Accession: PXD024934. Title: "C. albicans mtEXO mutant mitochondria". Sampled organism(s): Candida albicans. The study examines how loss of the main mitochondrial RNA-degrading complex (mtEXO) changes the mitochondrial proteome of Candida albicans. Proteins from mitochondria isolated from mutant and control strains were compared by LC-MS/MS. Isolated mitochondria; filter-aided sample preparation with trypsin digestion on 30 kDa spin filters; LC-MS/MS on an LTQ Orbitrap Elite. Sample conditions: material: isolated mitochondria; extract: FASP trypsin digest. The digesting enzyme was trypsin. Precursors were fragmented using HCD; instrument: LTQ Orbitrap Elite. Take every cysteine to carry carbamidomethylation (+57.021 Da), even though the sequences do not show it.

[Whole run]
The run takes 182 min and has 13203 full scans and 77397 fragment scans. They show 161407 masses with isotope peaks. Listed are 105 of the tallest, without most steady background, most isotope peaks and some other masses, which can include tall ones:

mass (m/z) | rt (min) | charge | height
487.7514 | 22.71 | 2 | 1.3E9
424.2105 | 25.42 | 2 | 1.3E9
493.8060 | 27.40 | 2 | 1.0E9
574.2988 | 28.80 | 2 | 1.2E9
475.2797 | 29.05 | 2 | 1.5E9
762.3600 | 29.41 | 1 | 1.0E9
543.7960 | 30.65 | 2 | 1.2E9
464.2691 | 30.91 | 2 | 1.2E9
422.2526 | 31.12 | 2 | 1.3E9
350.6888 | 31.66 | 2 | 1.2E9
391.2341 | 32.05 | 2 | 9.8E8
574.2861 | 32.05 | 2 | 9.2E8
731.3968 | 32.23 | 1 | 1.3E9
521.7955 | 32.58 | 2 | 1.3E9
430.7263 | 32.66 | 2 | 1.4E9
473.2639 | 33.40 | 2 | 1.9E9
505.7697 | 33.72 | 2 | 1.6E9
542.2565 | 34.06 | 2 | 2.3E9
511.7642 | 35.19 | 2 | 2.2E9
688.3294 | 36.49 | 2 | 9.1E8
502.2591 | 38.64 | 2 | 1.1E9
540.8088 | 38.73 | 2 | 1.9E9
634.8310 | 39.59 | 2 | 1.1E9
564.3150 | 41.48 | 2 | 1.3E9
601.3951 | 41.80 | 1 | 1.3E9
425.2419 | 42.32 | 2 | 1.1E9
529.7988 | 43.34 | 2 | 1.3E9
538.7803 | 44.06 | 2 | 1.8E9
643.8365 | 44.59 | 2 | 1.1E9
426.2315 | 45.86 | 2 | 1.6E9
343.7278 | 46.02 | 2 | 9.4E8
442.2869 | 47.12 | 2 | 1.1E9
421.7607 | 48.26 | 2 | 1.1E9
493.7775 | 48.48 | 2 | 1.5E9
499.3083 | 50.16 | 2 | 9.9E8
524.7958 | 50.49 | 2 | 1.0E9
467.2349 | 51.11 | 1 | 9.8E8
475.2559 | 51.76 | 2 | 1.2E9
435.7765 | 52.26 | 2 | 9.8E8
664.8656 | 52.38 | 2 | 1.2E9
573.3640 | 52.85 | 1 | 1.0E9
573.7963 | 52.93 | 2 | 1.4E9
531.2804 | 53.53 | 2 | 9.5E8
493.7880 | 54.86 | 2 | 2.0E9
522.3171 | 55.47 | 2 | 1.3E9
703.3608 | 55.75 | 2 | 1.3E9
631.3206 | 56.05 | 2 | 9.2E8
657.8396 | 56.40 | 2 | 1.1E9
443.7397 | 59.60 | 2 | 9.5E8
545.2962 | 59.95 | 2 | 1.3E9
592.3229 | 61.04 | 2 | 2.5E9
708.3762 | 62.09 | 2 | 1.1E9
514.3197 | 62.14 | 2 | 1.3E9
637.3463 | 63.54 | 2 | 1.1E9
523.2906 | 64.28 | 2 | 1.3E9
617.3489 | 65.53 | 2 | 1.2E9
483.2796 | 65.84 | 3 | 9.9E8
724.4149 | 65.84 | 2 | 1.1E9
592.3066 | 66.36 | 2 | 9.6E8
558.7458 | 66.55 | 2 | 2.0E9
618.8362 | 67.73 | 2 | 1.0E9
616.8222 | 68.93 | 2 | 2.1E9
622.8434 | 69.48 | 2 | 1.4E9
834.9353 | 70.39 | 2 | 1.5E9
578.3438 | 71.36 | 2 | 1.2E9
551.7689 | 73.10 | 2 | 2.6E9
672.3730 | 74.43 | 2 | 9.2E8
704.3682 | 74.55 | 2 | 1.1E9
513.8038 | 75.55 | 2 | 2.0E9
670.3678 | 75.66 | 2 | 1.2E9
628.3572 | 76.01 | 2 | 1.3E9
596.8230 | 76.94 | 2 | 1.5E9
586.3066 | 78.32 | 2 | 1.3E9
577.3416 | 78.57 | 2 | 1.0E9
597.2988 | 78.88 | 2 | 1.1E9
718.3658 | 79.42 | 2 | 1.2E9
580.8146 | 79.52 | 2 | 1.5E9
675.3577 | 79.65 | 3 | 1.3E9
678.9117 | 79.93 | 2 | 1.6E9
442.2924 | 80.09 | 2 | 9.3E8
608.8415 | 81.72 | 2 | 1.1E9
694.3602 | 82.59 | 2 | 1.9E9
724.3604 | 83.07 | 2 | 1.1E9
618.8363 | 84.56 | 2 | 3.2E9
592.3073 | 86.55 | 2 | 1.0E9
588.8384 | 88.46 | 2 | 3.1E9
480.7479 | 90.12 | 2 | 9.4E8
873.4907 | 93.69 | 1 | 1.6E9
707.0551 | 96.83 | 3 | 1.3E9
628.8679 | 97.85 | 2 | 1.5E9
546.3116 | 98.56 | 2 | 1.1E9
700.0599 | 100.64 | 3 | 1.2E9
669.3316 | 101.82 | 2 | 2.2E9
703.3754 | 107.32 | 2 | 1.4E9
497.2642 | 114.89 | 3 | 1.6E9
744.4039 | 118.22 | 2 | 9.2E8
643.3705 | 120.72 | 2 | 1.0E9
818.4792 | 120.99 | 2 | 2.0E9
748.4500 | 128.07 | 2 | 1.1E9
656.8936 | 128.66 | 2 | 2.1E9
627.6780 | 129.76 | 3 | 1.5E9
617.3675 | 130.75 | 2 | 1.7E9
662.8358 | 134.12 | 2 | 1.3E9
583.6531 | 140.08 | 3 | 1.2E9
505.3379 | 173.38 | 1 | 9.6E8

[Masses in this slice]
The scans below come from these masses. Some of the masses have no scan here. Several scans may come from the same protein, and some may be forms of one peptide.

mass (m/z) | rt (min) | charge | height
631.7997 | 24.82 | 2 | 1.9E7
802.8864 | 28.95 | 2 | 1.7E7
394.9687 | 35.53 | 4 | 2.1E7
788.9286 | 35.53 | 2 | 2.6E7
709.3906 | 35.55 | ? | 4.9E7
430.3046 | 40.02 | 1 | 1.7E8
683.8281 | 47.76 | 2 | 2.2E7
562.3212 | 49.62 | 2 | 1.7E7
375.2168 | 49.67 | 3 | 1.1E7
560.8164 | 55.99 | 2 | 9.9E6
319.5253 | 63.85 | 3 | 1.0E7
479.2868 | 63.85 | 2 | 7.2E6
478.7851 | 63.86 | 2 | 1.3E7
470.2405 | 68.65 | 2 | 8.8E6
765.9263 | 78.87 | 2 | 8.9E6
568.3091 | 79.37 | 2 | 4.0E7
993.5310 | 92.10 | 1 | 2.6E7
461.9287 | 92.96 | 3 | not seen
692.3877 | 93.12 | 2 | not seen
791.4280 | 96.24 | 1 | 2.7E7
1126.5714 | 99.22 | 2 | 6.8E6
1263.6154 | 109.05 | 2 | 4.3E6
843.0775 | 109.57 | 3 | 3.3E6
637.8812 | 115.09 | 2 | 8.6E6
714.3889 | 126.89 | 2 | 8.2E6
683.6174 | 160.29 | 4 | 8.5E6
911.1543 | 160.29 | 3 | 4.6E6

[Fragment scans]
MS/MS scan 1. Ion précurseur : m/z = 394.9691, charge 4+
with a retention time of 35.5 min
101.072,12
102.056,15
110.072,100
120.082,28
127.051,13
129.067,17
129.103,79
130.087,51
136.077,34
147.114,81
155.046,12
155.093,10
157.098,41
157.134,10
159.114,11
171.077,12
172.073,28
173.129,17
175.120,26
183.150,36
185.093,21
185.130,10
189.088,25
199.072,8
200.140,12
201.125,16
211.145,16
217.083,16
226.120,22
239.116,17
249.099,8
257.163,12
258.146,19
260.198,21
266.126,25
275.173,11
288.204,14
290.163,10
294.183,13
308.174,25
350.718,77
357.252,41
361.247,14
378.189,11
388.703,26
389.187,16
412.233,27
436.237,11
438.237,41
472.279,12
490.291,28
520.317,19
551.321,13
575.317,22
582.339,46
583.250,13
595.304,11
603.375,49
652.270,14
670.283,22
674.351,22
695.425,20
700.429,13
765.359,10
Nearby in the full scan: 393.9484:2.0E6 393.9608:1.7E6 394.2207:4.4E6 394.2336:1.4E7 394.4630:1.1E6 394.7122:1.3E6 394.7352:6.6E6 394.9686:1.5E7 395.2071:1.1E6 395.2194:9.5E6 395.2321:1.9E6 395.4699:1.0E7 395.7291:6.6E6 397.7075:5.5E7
Peak identities:
| m/z | ion |
|---|---|
| 101.072 | immonium Q |
| 102.056 | immonium E |
| 110.072 | immonium H |
| 129.103 | y1-H2O |
| 130.087 | y1-NH3 |
| 147.114 | y1 |
| 159.114 | a2 |
| 257.163 | y2-H2O |
| 258.146 | y2-NH3 |
| 275.173 | y2 |
| 308.174 | internal GLH |
| 412.233 | y3 |
| 582.339 | y5 |
| 695.425 | y6 |
First choice: VSETHQSLLGLHQK
Confidence in the match: probable
From: 26S proteasome regulatory subunit RPN8 (FOB64_006720, A0A8H6EZV8)

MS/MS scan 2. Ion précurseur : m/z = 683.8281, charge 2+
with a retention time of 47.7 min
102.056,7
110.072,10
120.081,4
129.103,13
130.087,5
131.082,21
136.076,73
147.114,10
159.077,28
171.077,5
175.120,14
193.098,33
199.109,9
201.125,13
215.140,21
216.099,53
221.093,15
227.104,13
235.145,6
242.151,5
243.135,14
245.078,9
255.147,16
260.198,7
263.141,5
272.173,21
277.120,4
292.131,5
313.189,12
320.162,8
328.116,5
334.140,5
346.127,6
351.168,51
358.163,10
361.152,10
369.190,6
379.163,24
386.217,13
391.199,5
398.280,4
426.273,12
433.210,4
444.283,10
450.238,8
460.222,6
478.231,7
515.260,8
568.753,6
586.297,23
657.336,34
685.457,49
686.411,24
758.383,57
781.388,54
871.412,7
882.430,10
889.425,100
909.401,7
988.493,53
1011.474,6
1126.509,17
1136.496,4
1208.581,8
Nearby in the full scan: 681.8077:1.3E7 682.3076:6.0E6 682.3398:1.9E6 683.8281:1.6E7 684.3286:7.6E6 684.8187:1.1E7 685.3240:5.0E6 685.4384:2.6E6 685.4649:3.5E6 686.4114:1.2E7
Peak identities:
| m/z | ion |
|---|---|
| 102.056 | immonium E |
| 131.082 | a2 |
| 136.076 | immonium Y |
| 159.077 | b2 |
| 175.120 | y1 |
| 193.098 | internal GY-CO |
| 216.099 | b3 |
| 221.093 | internal GY |
| 235.145 | internal YV-CO |
| 255.147 | y2-NH3 |
| 263.141 | internal YV |
| 272.173 | y2 |
| 292.131 | internal AGY |
| 320.162 | internal GYV |
| 351.168 | a4 |
| 361.152 | b4-H2O |
| 369.190 | y3-NH3 |
| 379.163 | b4 |
| 386.217 | y3 |
| 391.199 | internal AGYV |
| 450.238 | a5 |
| 460.222 | b5-H2O |
| 478.231 | b5 |
| 515.260 | y4 |
| 586.297 | y5 |
| 657.336 | y6 |
| 758.383 | y7 |
| 871.412 | y8-H2O |
| 889.425 | y8 |
| 988.493 | y9 |
| 1208.581 | y11 |
First choice: SAGYVMTAAENPR
Confidence in the match: confident
From: 26S proteasome regulatory subunit RPN8 (FOB64_006720, A0A8H6EZV8)
Probable second peptide in the scan: LEDETPSSSFTR, 2+, precursor 684.82. Ions: b2 243.135, b3 358.163, y7 781.388, y9 1011.474, y10 1126.509

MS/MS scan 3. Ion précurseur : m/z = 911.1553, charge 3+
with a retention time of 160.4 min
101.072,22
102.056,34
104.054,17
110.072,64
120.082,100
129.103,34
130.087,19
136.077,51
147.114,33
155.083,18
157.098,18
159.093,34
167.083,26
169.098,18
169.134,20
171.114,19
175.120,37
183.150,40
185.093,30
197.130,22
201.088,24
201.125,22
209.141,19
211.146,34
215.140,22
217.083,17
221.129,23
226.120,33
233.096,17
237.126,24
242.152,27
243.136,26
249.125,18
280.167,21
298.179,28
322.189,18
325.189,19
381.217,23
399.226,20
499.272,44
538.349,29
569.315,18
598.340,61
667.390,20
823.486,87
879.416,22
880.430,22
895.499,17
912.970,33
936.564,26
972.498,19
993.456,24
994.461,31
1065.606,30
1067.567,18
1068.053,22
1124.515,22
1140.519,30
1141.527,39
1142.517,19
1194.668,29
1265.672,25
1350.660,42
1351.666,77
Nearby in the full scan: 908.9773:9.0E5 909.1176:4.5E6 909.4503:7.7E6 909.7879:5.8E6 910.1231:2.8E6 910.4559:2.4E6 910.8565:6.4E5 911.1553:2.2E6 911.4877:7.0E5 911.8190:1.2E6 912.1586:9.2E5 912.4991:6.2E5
Peak identities:
| m/z | ion |
|---|---|
| 102.056 | immonium E |
| 110.072 | immonium H |
| 120.082 | immonium F |
| 175.120 | y1 |
| 221.129 | a2 |
| 249.125 | b2 |
| 280.167 | internal PSL-H2O |
| 298.179 | internal PSL |
| 325.189 | y5-H2O(2+) |
| 399.226 | internal EIGV |
| 499.272 | b4 |
| 538.349 | y4 |
| 569.315 | b10(2+) |
| 598.340 | b5 |
| 667.390 | y5 |
| 823.486 | y7 |
| 895.499 | b8 |
| 936.564 | y8 |
| 1065.606 | y9 |
| 1067.567 | y19(2+) |
| 1194.668 | y10 |
| 1265.672 | y11 |
First choice: TFIHVPSLIEAEEAEEIGVEHLLR
Confidence in the match: confident
From: 26S proteasome regulatory subunit RPN8 (FOB64_006720, A0A8H6EZV8)

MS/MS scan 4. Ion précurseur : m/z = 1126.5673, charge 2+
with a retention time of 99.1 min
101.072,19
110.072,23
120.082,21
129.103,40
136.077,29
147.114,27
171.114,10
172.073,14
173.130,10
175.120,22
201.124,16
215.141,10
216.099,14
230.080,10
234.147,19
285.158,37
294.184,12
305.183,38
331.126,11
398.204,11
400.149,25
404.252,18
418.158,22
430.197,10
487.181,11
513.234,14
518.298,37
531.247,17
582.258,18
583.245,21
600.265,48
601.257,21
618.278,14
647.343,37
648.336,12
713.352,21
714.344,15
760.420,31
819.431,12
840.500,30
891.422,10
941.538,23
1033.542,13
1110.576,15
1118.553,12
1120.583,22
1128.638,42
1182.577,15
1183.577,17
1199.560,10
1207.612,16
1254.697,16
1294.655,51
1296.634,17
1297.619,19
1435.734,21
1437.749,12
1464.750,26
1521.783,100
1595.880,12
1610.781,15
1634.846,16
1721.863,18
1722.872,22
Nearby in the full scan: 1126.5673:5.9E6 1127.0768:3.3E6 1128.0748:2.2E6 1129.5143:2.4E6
Peak identities:
| m/z | ion |
|---|---|
| 129.103 | y1-H2O |
| 147.114 | y1 |
| 171.114 | internal IG |
| 173.130 | a2 |
| 201.124 | b2 |
| 216.099 | internal NT |
| 230.080 | internal DN |
| 234.147 | y2 |
| 285.158 | internal NVA |
| 305.183 | y3 |
| 331.126 | internal DNT |
| 404.252 | y4 |
| 418.158 | internal SDNT |
| 430.197 | b4 |
| 513.234 | b5-H2O |
| 518.298 | y5 |
| 531.247 | b5 |
| 600.265 | b6-H2O |
| 601.257 | b6-NH3 |
| 618.278 | b6 |
| 647.343 | y6 |
| 713.352 | b7-H2O |
| 714.344 | b7-NH3 |
| 760.420 | y7 |
| 1033.542 | y10 |
| 1120.583 | y11 |
| 1207.612 | y12 |
| 1294.655 | y13 |
| 1464.750 | y15 |
| 1521.783 | y16 |
| 1634.846 | y17 |
| 1721.863 | y18 |
| 1722.872 | y18 M+1 |
First choice: ISDNTSIGGLSSSSSVIENVASK
Confidence in the match: confident
From: 26S proteasome regulatory subunit RPN8 (FOB64_006720, A0A8H6EZV8)

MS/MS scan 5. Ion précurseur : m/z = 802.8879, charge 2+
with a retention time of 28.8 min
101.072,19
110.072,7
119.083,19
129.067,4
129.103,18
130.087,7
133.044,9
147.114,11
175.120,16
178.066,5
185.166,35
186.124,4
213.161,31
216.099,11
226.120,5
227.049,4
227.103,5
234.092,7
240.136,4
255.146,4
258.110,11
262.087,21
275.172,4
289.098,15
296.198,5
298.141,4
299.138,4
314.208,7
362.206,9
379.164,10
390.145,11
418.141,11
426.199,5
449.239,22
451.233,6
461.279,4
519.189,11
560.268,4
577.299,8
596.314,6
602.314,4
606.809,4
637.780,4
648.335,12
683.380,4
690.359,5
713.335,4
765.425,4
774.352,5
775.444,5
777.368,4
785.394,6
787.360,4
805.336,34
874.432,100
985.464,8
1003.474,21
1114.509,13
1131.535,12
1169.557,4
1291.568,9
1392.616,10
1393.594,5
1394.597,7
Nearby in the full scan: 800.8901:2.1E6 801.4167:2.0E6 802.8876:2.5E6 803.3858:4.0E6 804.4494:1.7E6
Peak identities:
| m/z | ion |
|---|---|
| 101.072 | immonium Q |
| 129.103 | y1-H2O |
| 130.087 | y1-NH3 |
| 133.044 | immonium C(cam) |
| 147.114 | y1 |
| 185.166 | a2 |
| 213.161 | b2 |
| 216.099 | internal QS |
| 227.103 | internal EP |
| 234.092 | internal TC-CO |
| 258.110 | internal QE |
| 262.087 | internal TC |
| 275.172 | y2 |
| 289.098 | internal CQ |
| 296.198 | b3-H2O |
| 298.141 | internal PEA |
| 314.208 | b3 |
| 362.206 | y3 |
| 390.145 | internal TCQ |
| 418.141 | internal CQE |
| 426.199 | internal PEAQ |
| 449.239 | y4 |
| 519.189 | internal TCQE |
| 560.268 | y5-NH3 |
| 577.299 | y5 |
| 637.780 | y11-NH3(2+) |
| 648.335 | y6 |
| 713.335 | b6-H2O |
| 874.432 | y8 |
| 985.464 | y9-H2O |
| 1003.474 | y9 |
| 1114.509 | y10-NH3 |
| 1131.535 | y10 |
| 1291.568 | y11 |
| 1392.616 | y12 |
First choice: VLTCQEPEAQSSQK
Confidence in the match: confident
From: 26S proteasome regulatory subunit RPN8 (FOB64_006720, A0A8H6EZV8)

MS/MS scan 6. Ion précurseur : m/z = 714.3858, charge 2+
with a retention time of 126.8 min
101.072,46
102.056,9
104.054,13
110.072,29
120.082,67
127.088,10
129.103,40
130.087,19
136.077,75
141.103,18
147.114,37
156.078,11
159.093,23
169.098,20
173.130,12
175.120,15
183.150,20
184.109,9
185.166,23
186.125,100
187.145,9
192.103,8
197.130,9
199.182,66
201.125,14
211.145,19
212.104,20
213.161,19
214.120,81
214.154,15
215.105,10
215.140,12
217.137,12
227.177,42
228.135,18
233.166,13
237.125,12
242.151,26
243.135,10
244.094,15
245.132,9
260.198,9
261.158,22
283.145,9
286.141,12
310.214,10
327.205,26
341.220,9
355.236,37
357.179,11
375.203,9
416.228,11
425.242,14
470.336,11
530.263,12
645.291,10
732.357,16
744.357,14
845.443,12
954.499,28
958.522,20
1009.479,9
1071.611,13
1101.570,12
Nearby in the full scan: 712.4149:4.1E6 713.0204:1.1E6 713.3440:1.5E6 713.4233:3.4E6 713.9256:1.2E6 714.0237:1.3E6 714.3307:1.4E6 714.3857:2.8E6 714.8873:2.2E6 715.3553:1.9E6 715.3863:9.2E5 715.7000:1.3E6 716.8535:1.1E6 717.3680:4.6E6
Peak identities:
| m/z | ion |
|---|---|
| 120.082 | immonium F |
| 129.103 | y1-H2O |
| 130.087 | y1-NH3 |
| 136.077 | immonium Y |
| 147.114 | y1 |
| 186.125 | a2 |
| 214.120 | b2 |
| 310.214 | internal PIV |
| 327.205 | b3 |
| 425.242 | internal PIVD |
| 530.263 | y4 |
| 645.291 | y5 |
| 744.357 | y6 |
| 954.499 | y8 |
| 1101.570 | y9 |
First choice: NVIFPIVDYYGK
Confidence in the match: confident
From: Sec39 domain-containing protein (CAALFM_CR07350WA, A0A1D8PTH2)

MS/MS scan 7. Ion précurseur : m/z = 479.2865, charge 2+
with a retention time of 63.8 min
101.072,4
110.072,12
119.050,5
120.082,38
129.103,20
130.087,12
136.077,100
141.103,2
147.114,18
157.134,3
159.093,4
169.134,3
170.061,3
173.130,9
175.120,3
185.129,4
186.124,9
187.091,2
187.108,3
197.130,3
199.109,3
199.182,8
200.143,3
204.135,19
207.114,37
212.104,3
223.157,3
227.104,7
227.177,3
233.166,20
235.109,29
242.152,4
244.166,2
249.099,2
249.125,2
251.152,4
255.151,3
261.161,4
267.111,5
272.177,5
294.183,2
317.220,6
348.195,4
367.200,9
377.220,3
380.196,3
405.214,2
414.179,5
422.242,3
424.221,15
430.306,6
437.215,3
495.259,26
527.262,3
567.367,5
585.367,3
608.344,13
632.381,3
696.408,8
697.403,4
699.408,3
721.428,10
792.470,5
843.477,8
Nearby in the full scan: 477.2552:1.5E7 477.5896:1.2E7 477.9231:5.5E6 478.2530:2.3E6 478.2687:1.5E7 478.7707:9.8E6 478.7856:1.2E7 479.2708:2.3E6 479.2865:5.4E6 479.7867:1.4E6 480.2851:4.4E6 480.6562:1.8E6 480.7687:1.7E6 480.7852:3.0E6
Peak identities:
| m/z | ion |
|---|---|
| 110.072 | immonium H |
| 120.082 | immonium F |
| 129.103 | y1-H2O |
| 130.087 | y1-NH3 |
| 147.114 | y1 |
| 233.166 | a2 |
| 261.161 | b2 |
| 317.220 | y3 |
| 380.196 | internal EHI |
| 414.179 | internal FEH |
| 422.242 | y7(2+) |
| 430.306 | y4 |
| 437.215 | internal EHIG |
| 527.262 | b4 |
| 567.367 | y5 |
| 696.408 | y6 |
| 843.477 | y7 |
First choice: LFEHIGLK at M+1
Confidence in the match: likely
Close rivals: LFEHILGK at M+1 - unlikely
From: 26S proteasome regulatory subunit RPN8 (FOB64_006720, A0A8H6EZV8), if the peptide is right

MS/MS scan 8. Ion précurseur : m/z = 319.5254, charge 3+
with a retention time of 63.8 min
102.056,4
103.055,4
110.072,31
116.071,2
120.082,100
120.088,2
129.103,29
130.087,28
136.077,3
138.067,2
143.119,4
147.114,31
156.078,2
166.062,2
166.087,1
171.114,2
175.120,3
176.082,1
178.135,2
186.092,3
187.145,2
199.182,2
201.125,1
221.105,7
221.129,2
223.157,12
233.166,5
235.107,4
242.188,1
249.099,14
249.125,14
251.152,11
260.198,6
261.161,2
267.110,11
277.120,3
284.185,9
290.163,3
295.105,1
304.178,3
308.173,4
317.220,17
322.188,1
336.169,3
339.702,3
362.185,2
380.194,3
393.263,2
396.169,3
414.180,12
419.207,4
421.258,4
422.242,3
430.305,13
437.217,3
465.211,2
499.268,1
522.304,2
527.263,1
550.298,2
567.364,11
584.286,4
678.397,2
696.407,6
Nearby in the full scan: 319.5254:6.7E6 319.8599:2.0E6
Peak identities:
| m/z | ion |
|---|---|
| 102.056 | immonium E |
| 110.072 | immonium H |
| 120.082 | immonium F |
| 129.103 | y1-H2O |
| 130.087 | y1-NH3 |
| 143.119 | internal IG-CO |
| 147.114 | y1 |
| 171.114 | internal IG |
| 223.157 | internal HI-CO |
| 233.166 | a2 |
| 242.188 | y2-H2O |
| 249.099 | internal EH-H2O |
| 249.125 | internal FE-CO |
| 251.152 | internal HI |
| 260.198 | y2 |
| 261.161 | b2 |
| 267.110 | internal EH |
| 277.120 | internal FE |
| 284.185 | y5(2+) |
| 308.173 | internal HIG |
| 317.220 | y3 |
| 339.702 | y6-H2O(2+) |
| 362.185 | internal EHI-H2O |
| 380.194 | internal EHI |
| 396.169 | internal FEH-H2O |
| 414.180 | internal FEH |
| 421.258 | internal HIGL |
| 422.242 | y7(2+) |
| 430.305 | y4 |
| 437.217 | internal EHIG |
| 499.268 | a4 |
| 527.263 | b4 |
| 567.364 | y5 |
| 678.397 | y6-H2O |
| 696.407 | y6 |
First choice: LFEHIGLK
Confidence in the match: confident
From: 26S proteasome regulatory subunit RPN8 (FOB64_006720, A0A8H6EZV8)

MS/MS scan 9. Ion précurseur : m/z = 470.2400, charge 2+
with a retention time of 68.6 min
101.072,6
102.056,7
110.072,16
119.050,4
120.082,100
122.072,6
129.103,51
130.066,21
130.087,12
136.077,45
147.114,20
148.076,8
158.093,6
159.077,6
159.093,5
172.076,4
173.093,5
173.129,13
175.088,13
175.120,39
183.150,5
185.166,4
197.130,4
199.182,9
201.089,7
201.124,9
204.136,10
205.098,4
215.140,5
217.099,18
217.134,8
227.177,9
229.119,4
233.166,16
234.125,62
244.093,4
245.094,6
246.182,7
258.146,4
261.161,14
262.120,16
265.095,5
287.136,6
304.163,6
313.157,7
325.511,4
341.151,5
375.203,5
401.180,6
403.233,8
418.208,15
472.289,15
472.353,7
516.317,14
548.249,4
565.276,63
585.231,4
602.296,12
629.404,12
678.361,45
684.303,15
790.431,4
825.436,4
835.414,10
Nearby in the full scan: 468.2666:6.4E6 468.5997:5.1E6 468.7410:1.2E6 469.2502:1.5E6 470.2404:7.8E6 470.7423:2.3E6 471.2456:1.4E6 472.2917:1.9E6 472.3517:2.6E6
Peak identities:
| m/z | ion |
|---|---|
| 102.056 | immonium E |
| 120.082 | immonium F |
| 158.093 | y1-NH3 |
| 175.120 | y1 |
| 233.166 | internal FI-CO |
| 234.125 | a2 |
| 244.093 | internal NE |
| 245.094 | b2-NH3 |
| 261.161 | internal FI |
| 262.120 | b2 |
| 287.136 | y2-NH3 |
| 304.163 | y2 |
| 375.203 | b3 |
| 401.180 | y3-NH3 |
| 418.208 | y3 |
| 548.249 | y4-NH3 |
| 565.276 | y4 |
| 678.361 | y5 |
| 825.436 | y6 |
First choice: NFIFNER
Confidence in the match: confident
From: Sec39 domain-containing protein (CAALFM_CR07350WA, A0A1D8PTH2)

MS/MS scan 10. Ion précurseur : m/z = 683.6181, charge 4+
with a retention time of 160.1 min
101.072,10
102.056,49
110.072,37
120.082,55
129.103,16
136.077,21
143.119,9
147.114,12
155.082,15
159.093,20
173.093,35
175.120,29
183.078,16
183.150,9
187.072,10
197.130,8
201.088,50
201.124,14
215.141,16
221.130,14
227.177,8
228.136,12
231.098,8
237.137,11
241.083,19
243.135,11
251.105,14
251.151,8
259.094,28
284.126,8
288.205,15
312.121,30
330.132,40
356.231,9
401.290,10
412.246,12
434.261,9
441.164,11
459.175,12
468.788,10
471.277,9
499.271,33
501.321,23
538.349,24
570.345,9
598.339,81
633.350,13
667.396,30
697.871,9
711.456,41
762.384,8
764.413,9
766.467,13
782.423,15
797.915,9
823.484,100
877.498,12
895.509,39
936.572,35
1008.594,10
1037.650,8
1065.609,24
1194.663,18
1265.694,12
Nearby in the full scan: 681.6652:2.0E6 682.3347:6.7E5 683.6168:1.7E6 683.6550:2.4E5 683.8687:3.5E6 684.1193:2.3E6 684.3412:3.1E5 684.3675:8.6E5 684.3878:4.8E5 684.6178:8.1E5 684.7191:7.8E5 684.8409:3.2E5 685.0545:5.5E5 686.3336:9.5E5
Same neutral mass as scan 3, at another charge and at about the same time. Shared peaks include that scan's y1, y4, y5, y7, y8, y9, y10 and y11.
Peak identities:
| m/z | ion |
|---|---|
| 102.056 | immonium E |
| 110.072 | immonium H |
| 120.082 | immonium F |
| 173.093 | internal EA-CO |
| 175.120 | y1 |
| 183.078 | internal EA-H2O |
| 197.130 | internal VP |
| 201.088 | internal EA |
| 201.124 | internal SL |
| 215.141 | internal IE-CO |
| 221.130 | a2 |
| 227.177 | internal LI |
| 231.098 | internal EE-CO |
| 237.137 | internal HV |
| 241.083 | internal EE-H2O |
| 243.135 | internal IE |
| 251.151 | internal IH |
| 259.094 | internal EE |
| 288.205 | y2 |
| 312.121 | internal EAE-H2O |
| 330.132 | internal EAE |
| 401.290 | y3 |
| 412.246 | y7(2+) |
| 459.175 | internal EAEE |
| 468.788 | y8(2+) |
| 471.277 | a4 |
| 499.271 | b4 |
| 538.349 | y4 |
| 570.345 | a5 |
| 598.339 | b5 |
| 633.350 | y11(2+) |
| 667.396 | y5 |
| 697.871 | y12(2+) |
| 764.413 | b7-H2O |
| 766.467 | y6 |
| 782.423 | b7 |
| 797.915 | y14(2+) |
| 823.484 | y7 |
| 877.498 | b8-H2O |
| 895.509 | b8 |
| 936.572 | y8 |
| 1008.594 | b9 |
| 1065.609 | y9 |
| 1194.663 | y10 |
| 1265.694 | y11 |
First choice: TFIHVPSLIEAEEAEEIGVEHLLR
Confidence in the match: confident
From: 26S proteasome regulatory subunit RPN8 (FOB64_006720, A0A8H6EZV8)

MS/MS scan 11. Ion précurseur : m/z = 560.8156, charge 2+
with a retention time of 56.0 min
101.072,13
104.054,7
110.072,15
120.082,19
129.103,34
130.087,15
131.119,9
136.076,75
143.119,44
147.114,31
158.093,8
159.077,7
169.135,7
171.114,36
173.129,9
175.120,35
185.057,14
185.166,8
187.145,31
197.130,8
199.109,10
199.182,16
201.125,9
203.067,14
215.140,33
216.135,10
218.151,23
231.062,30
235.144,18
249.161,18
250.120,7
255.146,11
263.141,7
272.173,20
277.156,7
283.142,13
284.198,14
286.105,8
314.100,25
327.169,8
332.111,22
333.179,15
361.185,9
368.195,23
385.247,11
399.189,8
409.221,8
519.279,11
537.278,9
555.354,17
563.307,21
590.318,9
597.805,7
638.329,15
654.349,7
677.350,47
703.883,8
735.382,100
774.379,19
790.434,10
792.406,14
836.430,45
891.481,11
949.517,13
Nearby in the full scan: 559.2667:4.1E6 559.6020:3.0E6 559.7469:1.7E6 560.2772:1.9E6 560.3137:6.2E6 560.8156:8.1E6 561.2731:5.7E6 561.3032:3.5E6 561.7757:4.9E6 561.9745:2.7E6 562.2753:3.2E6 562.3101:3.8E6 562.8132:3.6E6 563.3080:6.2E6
Peak identities:
| m/z | ion |
|---|---|
| 101.072 | immonium Q |
| 136.076 | immonium Y |
| 143.119 | a2 |
| 158.093 | y1-NH3 |
| 171.114 | b2 |
| 175.120 | y1 |
| 284.198 | b3 |
| 327.169 | internal PTQ |
| 368.195 | y6(2+) |
| 385.247 | b4 |
| 409.221 | y3 |
| 537.278 | y4 |
| 638.329 | y5 |
| 735.382 | y6 |
| 836.430 | y7 |
| 949.517 | y8 |
First choice: GLITPTQAYR at M+1
Confidence in the match: confident
From: 26S proteasome regulatory subunit RPN8 (FOB64_006720, A0A8H6EZV8)

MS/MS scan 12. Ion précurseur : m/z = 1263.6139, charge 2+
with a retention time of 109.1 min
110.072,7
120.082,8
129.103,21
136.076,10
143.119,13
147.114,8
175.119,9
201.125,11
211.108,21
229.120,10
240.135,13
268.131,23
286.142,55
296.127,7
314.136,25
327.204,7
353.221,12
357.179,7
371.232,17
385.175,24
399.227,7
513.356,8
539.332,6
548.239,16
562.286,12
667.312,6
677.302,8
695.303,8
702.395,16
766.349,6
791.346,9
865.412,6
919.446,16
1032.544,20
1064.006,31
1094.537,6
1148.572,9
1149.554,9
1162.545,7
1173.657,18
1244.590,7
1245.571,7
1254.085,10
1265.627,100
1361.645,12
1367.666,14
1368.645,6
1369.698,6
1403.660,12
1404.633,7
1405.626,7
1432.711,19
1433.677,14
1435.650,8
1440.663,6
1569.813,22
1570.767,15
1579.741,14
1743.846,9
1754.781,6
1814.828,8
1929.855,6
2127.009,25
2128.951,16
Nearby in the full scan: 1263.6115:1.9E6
Peak identities:
| m/z | ion |
|---|---|
| 120.082 | immonium F |
| 129.103 | y1-H2O |
| 136.076 | immonium Y |
| 147.114 | y1 |
| 201.125 | a2 |
| 211.108 | b2-H2O |
| 229.120 | b2 |
| 268.131 | b3-H2O |
| 286.142 | b3 |
| 296.127 | internal PTD-H2O |
| 314.136 | internal PTD |
| 371.232 | a4 |
| 385.175 | internal PTDA |
| 399.227 | b4 |
| 548.239 | internal PTDAY |
| 562.286 | y6 |
| 677.302 | y7 |
| 791.346 | y8 |
| 919.446 | y9 |
| 1032.544 | y10 |
| 1064.006 | y20(2+) |
| 1244.590 | y12-H2O |
| 1245.571 | y12-NH3 |
| 1254.085 | parent-H2O(2+) |
| 1361.645 | y13 |
| 1432.711 | y14 |
| 1579.741 | y15 |
| 2127.009 | y20 |
First choice: EVGIPTDAYFAVDDIKNDGSAAEK at M+1
Confidence in the match: confident
From: 26S proteasome regulatory subunit RPN8 (FOB64_006720, A0A8H6EZV8)

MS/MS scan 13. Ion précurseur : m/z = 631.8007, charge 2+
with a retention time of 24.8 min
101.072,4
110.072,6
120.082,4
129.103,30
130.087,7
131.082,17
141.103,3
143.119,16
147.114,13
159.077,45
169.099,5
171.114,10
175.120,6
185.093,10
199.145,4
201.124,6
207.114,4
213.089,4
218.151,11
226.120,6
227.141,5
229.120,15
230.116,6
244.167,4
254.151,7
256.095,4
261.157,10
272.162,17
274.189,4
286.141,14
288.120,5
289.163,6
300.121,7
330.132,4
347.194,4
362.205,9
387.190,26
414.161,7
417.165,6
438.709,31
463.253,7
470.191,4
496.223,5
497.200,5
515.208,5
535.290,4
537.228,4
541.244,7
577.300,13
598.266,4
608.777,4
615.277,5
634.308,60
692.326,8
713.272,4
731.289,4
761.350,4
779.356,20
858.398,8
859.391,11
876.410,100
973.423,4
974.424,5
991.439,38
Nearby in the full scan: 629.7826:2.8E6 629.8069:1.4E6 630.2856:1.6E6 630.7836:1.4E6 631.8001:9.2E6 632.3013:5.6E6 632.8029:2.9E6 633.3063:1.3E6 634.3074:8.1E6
Peak identities:
| m/z | ion |
|---|---|
| 129.103 | y1-H2O |
| 130.087 | y1-NH3 |
| 131.082 | a2 |
| 143.119 | internal GI-CO |
| 147.114 | y1 |
| 159.077 | b2 |
| 171.114 | internal GI |
| 185.093 | internal PS |
| 201.124 | internal ID-CO |
| 213.089 | internal DP |
| 229.120 | internal ID |
| 244.167 | a3 |
| 254.151 | b3-H2O |
| 261.157 | y2 |
| 272.162 | b3 |
| 286.141 | internal GID |
| 300.121 | internal DPS |
| 362.205 | y3 |
| 387.190 | b4 |
| 438.709 | y8(2+) |
| 463.253 | y4 |
| 496.223 | y9(2+) |
| 577.300 | y5 |
| 692.326 | y6 |
| 761.350 | y7-H2O |
| 779.356 | y7 |
| 858.398 | y8-H2O |
| 859.391 | y8-NH3 |
| 876.410 | y8 |
| 973.423 | y9-H2O |
| 991.439 | y9 |
First choice: TGIDPSDNTTNK
Confidence in the match: confident
From: 26S proteasome regulatory subunit RPN8 (FOB64_006720, A0A8H6EZV8)

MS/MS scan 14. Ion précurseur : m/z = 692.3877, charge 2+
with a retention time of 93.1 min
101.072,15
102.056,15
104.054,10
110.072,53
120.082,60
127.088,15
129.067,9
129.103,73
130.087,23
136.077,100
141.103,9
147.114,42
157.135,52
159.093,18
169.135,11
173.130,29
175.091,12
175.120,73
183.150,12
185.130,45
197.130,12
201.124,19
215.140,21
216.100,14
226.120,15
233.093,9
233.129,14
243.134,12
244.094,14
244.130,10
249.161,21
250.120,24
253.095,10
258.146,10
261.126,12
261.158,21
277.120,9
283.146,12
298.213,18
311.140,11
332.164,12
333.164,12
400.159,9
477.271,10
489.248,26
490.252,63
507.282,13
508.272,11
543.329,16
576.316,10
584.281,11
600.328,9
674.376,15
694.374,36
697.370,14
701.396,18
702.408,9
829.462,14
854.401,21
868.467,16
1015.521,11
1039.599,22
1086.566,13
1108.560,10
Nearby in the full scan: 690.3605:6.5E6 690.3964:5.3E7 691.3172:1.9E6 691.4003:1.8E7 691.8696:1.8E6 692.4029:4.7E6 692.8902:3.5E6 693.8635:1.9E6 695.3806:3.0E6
Peak identities:
| m/z | ion |
|---|---|
| 102.056 | immonium E |
| 110.072 | immonium H |
| 120.082 | immonium F |
| 129.103 | y1-H2O |
| 130.087 | y1-NH3 |
| 147.114 | y1 |
| 157.135 | a2 |
| 185.130 | b2 |
| 244.130 | y2-NH3 |
| 261.158 | y2 |
| 298.213 | b3 |
| 508.272 | y8(2+) |
| 600.328 | y10(2+) |
| 868.467 | y7 |
| 1015.521 | y8 |
| 1086.566 | y9 |
First choice: AIIAFHDLIENK
Confidence in the match: confident
From: 26S proteasome regulatory subunit RPN8 (FOB64_006720, A0A8H6EZV8)

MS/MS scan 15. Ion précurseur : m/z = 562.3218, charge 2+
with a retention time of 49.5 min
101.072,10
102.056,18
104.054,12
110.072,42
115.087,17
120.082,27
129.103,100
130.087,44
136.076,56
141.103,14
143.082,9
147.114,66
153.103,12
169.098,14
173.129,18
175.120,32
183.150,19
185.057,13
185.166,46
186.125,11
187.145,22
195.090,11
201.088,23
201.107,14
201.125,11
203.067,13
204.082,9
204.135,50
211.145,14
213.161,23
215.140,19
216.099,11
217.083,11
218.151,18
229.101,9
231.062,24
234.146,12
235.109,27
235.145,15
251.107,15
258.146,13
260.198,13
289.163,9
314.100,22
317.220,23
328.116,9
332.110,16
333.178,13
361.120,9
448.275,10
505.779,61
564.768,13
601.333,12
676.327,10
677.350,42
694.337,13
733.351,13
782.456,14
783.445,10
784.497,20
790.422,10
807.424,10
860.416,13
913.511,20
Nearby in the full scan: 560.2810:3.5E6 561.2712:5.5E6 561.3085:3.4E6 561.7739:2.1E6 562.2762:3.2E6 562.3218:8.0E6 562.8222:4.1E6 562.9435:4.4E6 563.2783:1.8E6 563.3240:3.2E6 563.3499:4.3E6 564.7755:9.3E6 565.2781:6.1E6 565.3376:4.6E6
Peak identities:
| m/z | ion |
|---|---|
| 104.054 | immonium M |
| 110.072 | immonium H |
| 129.103 | y1-H2O |
| 130.087 | y1-NH3 |
| 147.114 | y1 |
| 183.150 | a2 |
| 186.125 | y2-H2O |
| 204.135 | y2 |
| 211.145 | b2 |
| 317.220 | y3 |
| 505.779 | y9(2+) |
| 676.327 | b6-H2O |
| 694.337 | b6 |
| 782.456 | y7 |
| 807.424 | b7 |
First choice: LPMNHTILGK
Confidence in the match: confident
From: 26S proteasome regulatory subunit RPN8 (FOB64_006720, A0A8H6EZV8)

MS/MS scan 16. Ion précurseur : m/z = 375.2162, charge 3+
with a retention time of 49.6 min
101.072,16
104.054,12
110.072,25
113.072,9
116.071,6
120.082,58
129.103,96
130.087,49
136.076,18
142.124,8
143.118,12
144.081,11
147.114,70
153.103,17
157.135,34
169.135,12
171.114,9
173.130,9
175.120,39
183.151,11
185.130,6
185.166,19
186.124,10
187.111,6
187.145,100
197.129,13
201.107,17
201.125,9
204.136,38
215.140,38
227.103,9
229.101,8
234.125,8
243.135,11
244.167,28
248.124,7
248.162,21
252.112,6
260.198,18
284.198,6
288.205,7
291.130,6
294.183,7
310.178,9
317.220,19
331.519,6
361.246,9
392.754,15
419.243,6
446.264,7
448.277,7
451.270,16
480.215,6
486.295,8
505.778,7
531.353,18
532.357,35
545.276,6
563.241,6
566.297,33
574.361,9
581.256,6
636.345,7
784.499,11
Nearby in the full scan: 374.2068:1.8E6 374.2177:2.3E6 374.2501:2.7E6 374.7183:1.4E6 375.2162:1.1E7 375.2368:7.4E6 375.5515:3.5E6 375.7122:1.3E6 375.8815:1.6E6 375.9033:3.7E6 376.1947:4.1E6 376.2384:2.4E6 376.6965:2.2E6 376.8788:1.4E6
Same neutral mass as scan 15, in a different charge state and at about the same time. Recurring here: that scan's y1, y2, y3 and y9(2+).
Peak identities:
| m/z | ion |
|---|---|
| 104.054 | immonium M |
| 110.072 | immonium H |
| 129.103 | y1-H2O |
| 130.087 | y1-NH3 |
| 147.114 | y1 |
| 183.151 | a2 |
| 186.124 | y2-H2O |
| 187.111 | y2-NH3 |
| 204.136 | y2 |
| 284.198 | internal ILG |
| 317.220 | y3 |
| 505.778 | y9(2+) |
| 531.353 | y5 |
| 581.256 | internal PMNHT |
First choice: LPMNHTILGK
Confidence in the match: confident
From: 26S proteasome regulatory subunit RPN8 (FOB64_006720, A0A8H6EZV8)

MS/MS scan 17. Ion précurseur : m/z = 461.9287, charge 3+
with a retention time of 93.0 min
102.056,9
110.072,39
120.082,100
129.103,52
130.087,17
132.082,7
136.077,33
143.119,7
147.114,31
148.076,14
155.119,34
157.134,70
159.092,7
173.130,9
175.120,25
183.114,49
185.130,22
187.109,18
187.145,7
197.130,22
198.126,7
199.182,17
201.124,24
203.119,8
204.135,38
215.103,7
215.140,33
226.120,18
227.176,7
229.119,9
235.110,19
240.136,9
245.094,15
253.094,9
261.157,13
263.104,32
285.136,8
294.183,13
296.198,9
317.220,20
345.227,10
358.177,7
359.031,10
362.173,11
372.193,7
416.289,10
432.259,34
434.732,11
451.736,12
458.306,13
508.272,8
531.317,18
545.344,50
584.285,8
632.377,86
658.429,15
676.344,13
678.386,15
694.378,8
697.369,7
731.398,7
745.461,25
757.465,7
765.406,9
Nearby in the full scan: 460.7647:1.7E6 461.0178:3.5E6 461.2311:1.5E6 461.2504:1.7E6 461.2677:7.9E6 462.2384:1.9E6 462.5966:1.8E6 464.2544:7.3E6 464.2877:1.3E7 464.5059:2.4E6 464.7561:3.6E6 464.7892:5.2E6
Same neutral mass as scan 14, in a different charge state and at about the same time. The peaks in common include that scan's b2, y1, y2 and y8(2+).
Peak identities:
| m/z | ion |
|---|---|
| 102.056 | immonium E |
| 110.072 | immonium H |
| 120.082 | immonium F |
| 129.103 | y1-H2O |
| 130.087 | y1-NH3 |
| 147.114 | y1 |
| 157.134 | a2 |
| 185.130 | b2 |
| 261.157 | y2 |
| 372.193 | y3-H2O |
| 434.732 | y7(2+) |
| 508.272 | y8(2+) |
| 731.398 | y6 |
First choice: AIIAFHDLIENK
Confidence in the match: confident
From: 26S proteasome regulatory subunit RPN8 (FOB64_006720, A0A8H6EZV8)
Probable second peptide in the scan: ELFDVIGK, 2+, precursor 460.76. Ions: y2 204.135, y3 317.220, y4 416.289, y5 531.317, y6 678.386

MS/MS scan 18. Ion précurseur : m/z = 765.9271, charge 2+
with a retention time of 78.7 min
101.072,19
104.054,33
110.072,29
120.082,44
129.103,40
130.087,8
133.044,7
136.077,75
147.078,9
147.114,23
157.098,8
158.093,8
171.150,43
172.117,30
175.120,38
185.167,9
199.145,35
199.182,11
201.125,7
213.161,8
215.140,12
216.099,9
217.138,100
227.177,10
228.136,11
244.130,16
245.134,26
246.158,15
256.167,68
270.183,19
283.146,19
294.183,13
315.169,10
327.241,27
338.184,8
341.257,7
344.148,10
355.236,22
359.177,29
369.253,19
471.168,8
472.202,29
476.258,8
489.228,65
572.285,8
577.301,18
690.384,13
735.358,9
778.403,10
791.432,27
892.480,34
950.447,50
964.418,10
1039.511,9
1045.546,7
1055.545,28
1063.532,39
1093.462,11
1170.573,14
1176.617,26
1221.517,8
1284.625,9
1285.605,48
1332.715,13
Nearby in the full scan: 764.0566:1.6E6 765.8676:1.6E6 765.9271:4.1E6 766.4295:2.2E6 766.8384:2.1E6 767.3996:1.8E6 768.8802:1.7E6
Peak identities:
| m/z | ion |
|---|---|
| 129.103 | y1-H2O |
| 130.087 | y1-NH3 |
| 147.114 | y1 |
| 171.150 | a2 |
| 199.145 | b2 |
| 256.167 | b3 |
| 270.183 | internal GVI |
| 327.241 | a4 |
| 355.236 | b4 |
| 369.253 | internal VGVI |
| 778.403 | y7 |
| 950.447 | y9 |
| 1063.532 | y10 |
| 1176.617 | y11 |
| 1332.715 | y13 |
First choice: VVGVILGDNSTDTIK
Confidence in the match: confident
From: 26S proteasome regulatory subunit RPN8 (FOB64_006720, A0A8H6EZV8)
Probable second peptide in the scan: FYQENDYSFYR, 2+, precursor 766.33. Ions: y1 175.120, y2 338.184, y4 572.285, y7 964.418, y8 1093.462, y9 1221.517

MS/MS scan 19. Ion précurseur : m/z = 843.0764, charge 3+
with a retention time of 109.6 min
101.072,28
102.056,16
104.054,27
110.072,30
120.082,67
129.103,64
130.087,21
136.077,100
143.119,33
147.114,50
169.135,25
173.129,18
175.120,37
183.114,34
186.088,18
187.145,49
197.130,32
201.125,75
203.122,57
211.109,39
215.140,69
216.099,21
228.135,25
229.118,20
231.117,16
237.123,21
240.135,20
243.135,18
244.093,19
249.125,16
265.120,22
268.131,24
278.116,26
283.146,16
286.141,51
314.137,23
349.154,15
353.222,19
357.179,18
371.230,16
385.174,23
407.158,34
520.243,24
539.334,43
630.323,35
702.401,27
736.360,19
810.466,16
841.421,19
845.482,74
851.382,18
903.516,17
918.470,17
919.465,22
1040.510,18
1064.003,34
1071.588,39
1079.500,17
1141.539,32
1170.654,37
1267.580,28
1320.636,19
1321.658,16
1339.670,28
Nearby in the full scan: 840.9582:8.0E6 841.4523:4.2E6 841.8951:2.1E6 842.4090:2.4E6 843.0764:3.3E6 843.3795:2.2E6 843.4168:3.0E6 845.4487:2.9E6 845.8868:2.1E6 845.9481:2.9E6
Peak identities:
| m/z | ion |
|---|---|
| 102.056 | a1 |
| 120.082 | immonium F |
| 129.103 | y1-H2O |
| 130.087 | y1-NH3 |
| 136.077 | immonium Y |
| 147.114 | y1 |
| 201.125 | a2 |
| 211.109 | b2-H2O |
| 216.099 | internal GSA |
| 229.118 | b2 |
| 268.131 | b3-H2O |
| 286.141 | b3 |
| 314.137 | internal PTD |
| 385.174 | internal PTDA |
| 1064.003 | y20(2+) |
First choice: EVGIPTDAYFAVDDIKNDGSAAEK at M+2
Confidence in the match: possible
From: 26S proteasome regulatory subunit RPN8 (FOB64_006720, A0A8H6EZV8), if the peptide is right

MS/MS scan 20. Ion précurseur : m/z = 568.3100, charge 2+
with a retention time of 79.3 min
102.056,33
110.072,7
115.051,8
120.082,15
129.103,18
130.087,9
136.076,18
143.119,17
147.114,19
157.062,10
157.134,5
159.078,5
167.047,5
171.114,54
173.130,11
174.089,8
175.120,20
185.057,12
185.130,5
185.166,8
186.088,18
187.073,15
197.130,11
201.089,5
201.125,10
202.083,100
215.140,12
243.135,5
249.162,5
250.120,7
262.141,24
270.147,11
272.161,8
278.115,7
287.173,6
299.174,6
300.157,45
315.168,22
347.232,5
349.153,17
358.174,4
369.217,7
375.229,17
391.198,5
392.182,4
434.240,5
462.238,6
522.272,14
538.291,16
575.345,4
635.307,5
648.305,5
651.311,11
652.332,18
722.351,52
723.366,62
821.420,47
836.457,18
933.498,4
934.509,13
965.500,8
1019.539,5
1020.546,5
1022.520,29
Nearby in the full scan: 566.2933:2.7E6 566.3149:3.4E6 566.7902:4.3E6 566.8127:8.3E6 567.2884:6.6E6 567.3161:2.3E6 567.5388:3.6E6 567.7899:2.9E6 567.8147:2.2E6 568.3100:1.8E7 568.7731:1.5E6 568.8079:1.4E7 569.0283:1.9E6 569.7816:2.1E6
Peak identities:
| m/z | ion |
|---|---|
| 102.056 | immonium E |
| 129.103 | y1-H2O |
| 130.087 | y1-NH3 |
| 136.076 | immonium Y |
| 143.119 | a2 |
| 147.114 | y1 |
| 171.114 | b2 |
| 262.141 | y2 |
| 272.161 | a3 |
| 299.174 | internal IAN |
| 300.157 | b3 |
| 349.153 | internal ANY |
| 375.229 | y3 |
| 391.198 | internal NYL |
| 392.182 | internal YLD |
| 462.238 | internal IANY |
| 538.291 | y4 |
| 635.307 | y5-NH3 |
| 652.332 | y5 |
| 723.366 | y6 |
| 836.457 | y7 |
| 965.500 | y8 |
| 1022.520 | y9 |
First choice: LGEIANYLDK
Confidence in the match: probable
From: 26S proteasome regulatory subunit RPN8 (FOB64_006720, A0A8H6EZV8)
Probable second peptide in the scan: SNIVAEFAER, 2+, precursor 568.29. Ions: y1 175.120, b2 202.083, b3 315.168, y4 522.272, y5 651.311, y6 722.351, y7 821.420, y8 934.509

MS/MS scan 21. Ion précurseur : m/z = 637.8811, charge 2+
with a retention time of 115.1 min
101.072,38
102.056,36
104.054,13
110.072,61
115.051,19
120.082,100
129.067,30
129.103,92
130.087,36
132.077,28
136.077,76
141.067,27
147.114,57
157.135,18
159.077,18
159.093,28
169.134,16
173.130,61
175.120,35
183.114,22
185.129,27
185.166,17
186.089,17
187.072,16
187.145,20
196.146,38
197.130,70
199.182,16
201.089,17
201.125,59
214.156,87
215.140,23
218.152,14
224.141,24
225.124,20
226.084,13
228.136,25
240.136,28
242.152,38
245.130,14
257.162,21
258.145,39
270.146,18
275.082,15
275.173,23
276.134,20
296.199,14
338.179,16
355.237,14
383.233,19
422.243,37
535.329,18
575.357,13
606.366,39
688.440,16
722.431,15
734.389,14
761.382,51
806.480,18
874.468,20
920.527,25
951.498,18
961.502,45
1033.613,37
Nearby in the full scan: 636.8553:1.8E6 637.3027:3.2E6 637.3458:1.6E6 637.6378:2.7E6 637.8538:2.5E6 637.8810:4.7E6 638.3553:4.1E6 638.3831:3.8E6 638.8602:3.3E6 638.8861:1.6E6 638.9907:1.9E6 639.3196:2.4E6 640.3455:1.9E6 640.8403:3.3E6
Peak identities:
| m/z | ion |
|---|---|
| 101.072 | a1 |
| 120.082 | immonium F |
| 129.103 | y1-H2O |
| 130.087 | y1-NH3 |
| 147.114 | y1 |
| 214.156 | a2 |
| 224.141 | b2-H2O |
| 225.124 | b2-NH3 |
| 242.152 | b2 |
| 257.162 | y2-H2O |
| 258.145 | y2-NH3 |
| 275.173 | y2 |
| 355.237 | b3 |
| 422.243 | y3 |
| 535.329 | y4 |
| 606.366 | y5 |
| 722.431 | b7-H2O |
| 806.480 | y7 |
| 920.527 | y8 |
| 1033.613 | y9 |
First choice: QLLNSIALFQK
Confidence in the match: confident
From: Sec39 domain-containing protein (CAALFM_CR07350WA, A0A1D8PTH2)

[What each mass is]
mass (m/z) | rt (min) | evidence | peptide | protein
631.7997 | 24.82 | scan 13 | TGIDPSDNTTNK | 26S proteasome regulatory subunit RPN8 (A0A8H6EZV8)
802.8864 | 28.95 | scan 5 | VLTCQEPEAQSSQK | 26S proteasome regulatory subunit RPN8 (A0A8H6EZV8)
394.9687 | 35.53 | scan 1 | VSETHQSLLGLHQK | 26S proteasome regulatory subunit RPN8 (A0A8H6EZV8)
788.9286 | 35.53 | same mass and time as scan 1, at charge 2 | VSETHQSLLGLHQK | 26S proteasome regulatory subunit RPN8 (A0A8H6EZV8)
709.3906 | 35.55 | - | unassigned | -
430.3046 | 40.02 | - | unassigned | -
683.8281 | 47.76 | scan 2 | SAGYVMTAAENPR | 26S proteasome regulatory subunit RPN8 (A0A8H6EZV8)
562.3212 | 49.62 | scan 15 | LPMNHTILGK | 26S proteasome regulatory subunit RPN8 (A0A8H6EZV8)
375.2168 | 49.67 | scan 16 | LPMNHTILGK | 26S proteasome regulatory subunit RPN8 (A0A8H6EZV8)
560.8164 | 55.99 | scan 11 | GLITPTQAYR at M+1 | 26S proteasome regulatory subunit RPN8 (A0A8H6EZV8)
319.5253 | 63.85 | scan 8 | LFEHIGLK | 26S proteasome regulatory subunit RPN8 (A0A8H6EZV8)
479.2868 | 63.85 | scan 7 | LFEHIGLK at M+1 (uncertain) | 26S proteasome regulatory subunit RPN8 (A0A8H6EZV8), if the peptide is right
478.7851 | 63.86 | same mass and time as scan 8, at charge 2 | LFEHIGLK | 26S proteasome regulatory subunit RPN8 (A0A8H6EZV8)
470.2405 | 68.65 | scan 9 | NFIFNER | Sec39 domain-containing protein (A0A1D8PTH2)
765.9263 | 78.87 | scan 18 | VVGVILGDNSTDTIK | 26S proteasome regulatory subunit RPN8 (A0A8H6EZV8)
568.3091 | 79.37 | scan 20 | LGEIANYLDK | 26S proteasome regulatory subunit RPN8 (A0A8H6EZV8)
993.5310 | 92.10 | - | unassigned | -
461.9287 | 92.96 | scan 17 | AIIAFHDLIENK | 26S proteasome regulatory subunit RPN8 (A0A8H6EZV8)
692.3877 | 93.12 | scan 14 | AIIAFHDLIENK | 26S proteasome regulatory subunit RPN8 (A0A8H6EZV8)
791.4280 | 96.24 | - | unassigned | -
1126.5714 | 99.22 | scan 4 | ISDNTSIGGLSSSSSVIENVASK | 26S proteasome regulatory subunit RPN8 (A0A8H6EZV8)
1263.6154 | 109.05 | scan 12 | EVGIPTDAYFAVDDIKNDGSAAEK at M+1 | 26S proteasome regulatory subunit RPN8 (A0A8H6EZV8)
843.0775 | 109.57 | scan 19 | EVGIPTDAYFAVDDIKNDGSAAEK at M+2 (uncertain) | 26S proteasome regulatory subunit RPN8 (A0A8H6EZV8), if the peptide is right
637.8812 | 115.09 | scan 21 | QLLNSIALFQK | Sec39 domain-containing protein (A0A1D8PTH2)
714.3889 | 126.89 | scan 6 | NVIFPIVDYYGK | Sec39 domain-containing protein (A0A1D8PTH2)
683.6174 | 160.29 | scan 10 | TFIHVPSLIEAEEAEEIGVEHLLR | 26S proteasome regulatory subunit RPN8 (A0A8H6EZV8)
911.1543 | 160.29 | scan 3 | TFIHVPSLIEAEEAEEIGVEHLLR | 26S proteasome regulatory subunit RPN8 (A0A8H6EZV8)

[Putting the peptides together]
- Scans 1, 2, 3, 4, 5, 8, 10, 11, 12, 13, 14, 15, 16, 17, 18 and 20: 13 peptides of 26S proteasome regulatory subunit RPN8 (FOB64_006720, A0A8H6EZV8). These scans cover residues 43-57, 138-185, 199-222, 228-237, 289-300, 329-377, 485-494, 595-607 and 710-717 of its 727 residues. Scans 7 and 19 may belong here too.
- Scans 6, 9 and 21: 3 peptides of Sec39 domain-containing protein (CAALFM_CR07350WA, A0A1D8PTH2). These scans cover residues 250-261 and 447-464 of its 817 residues.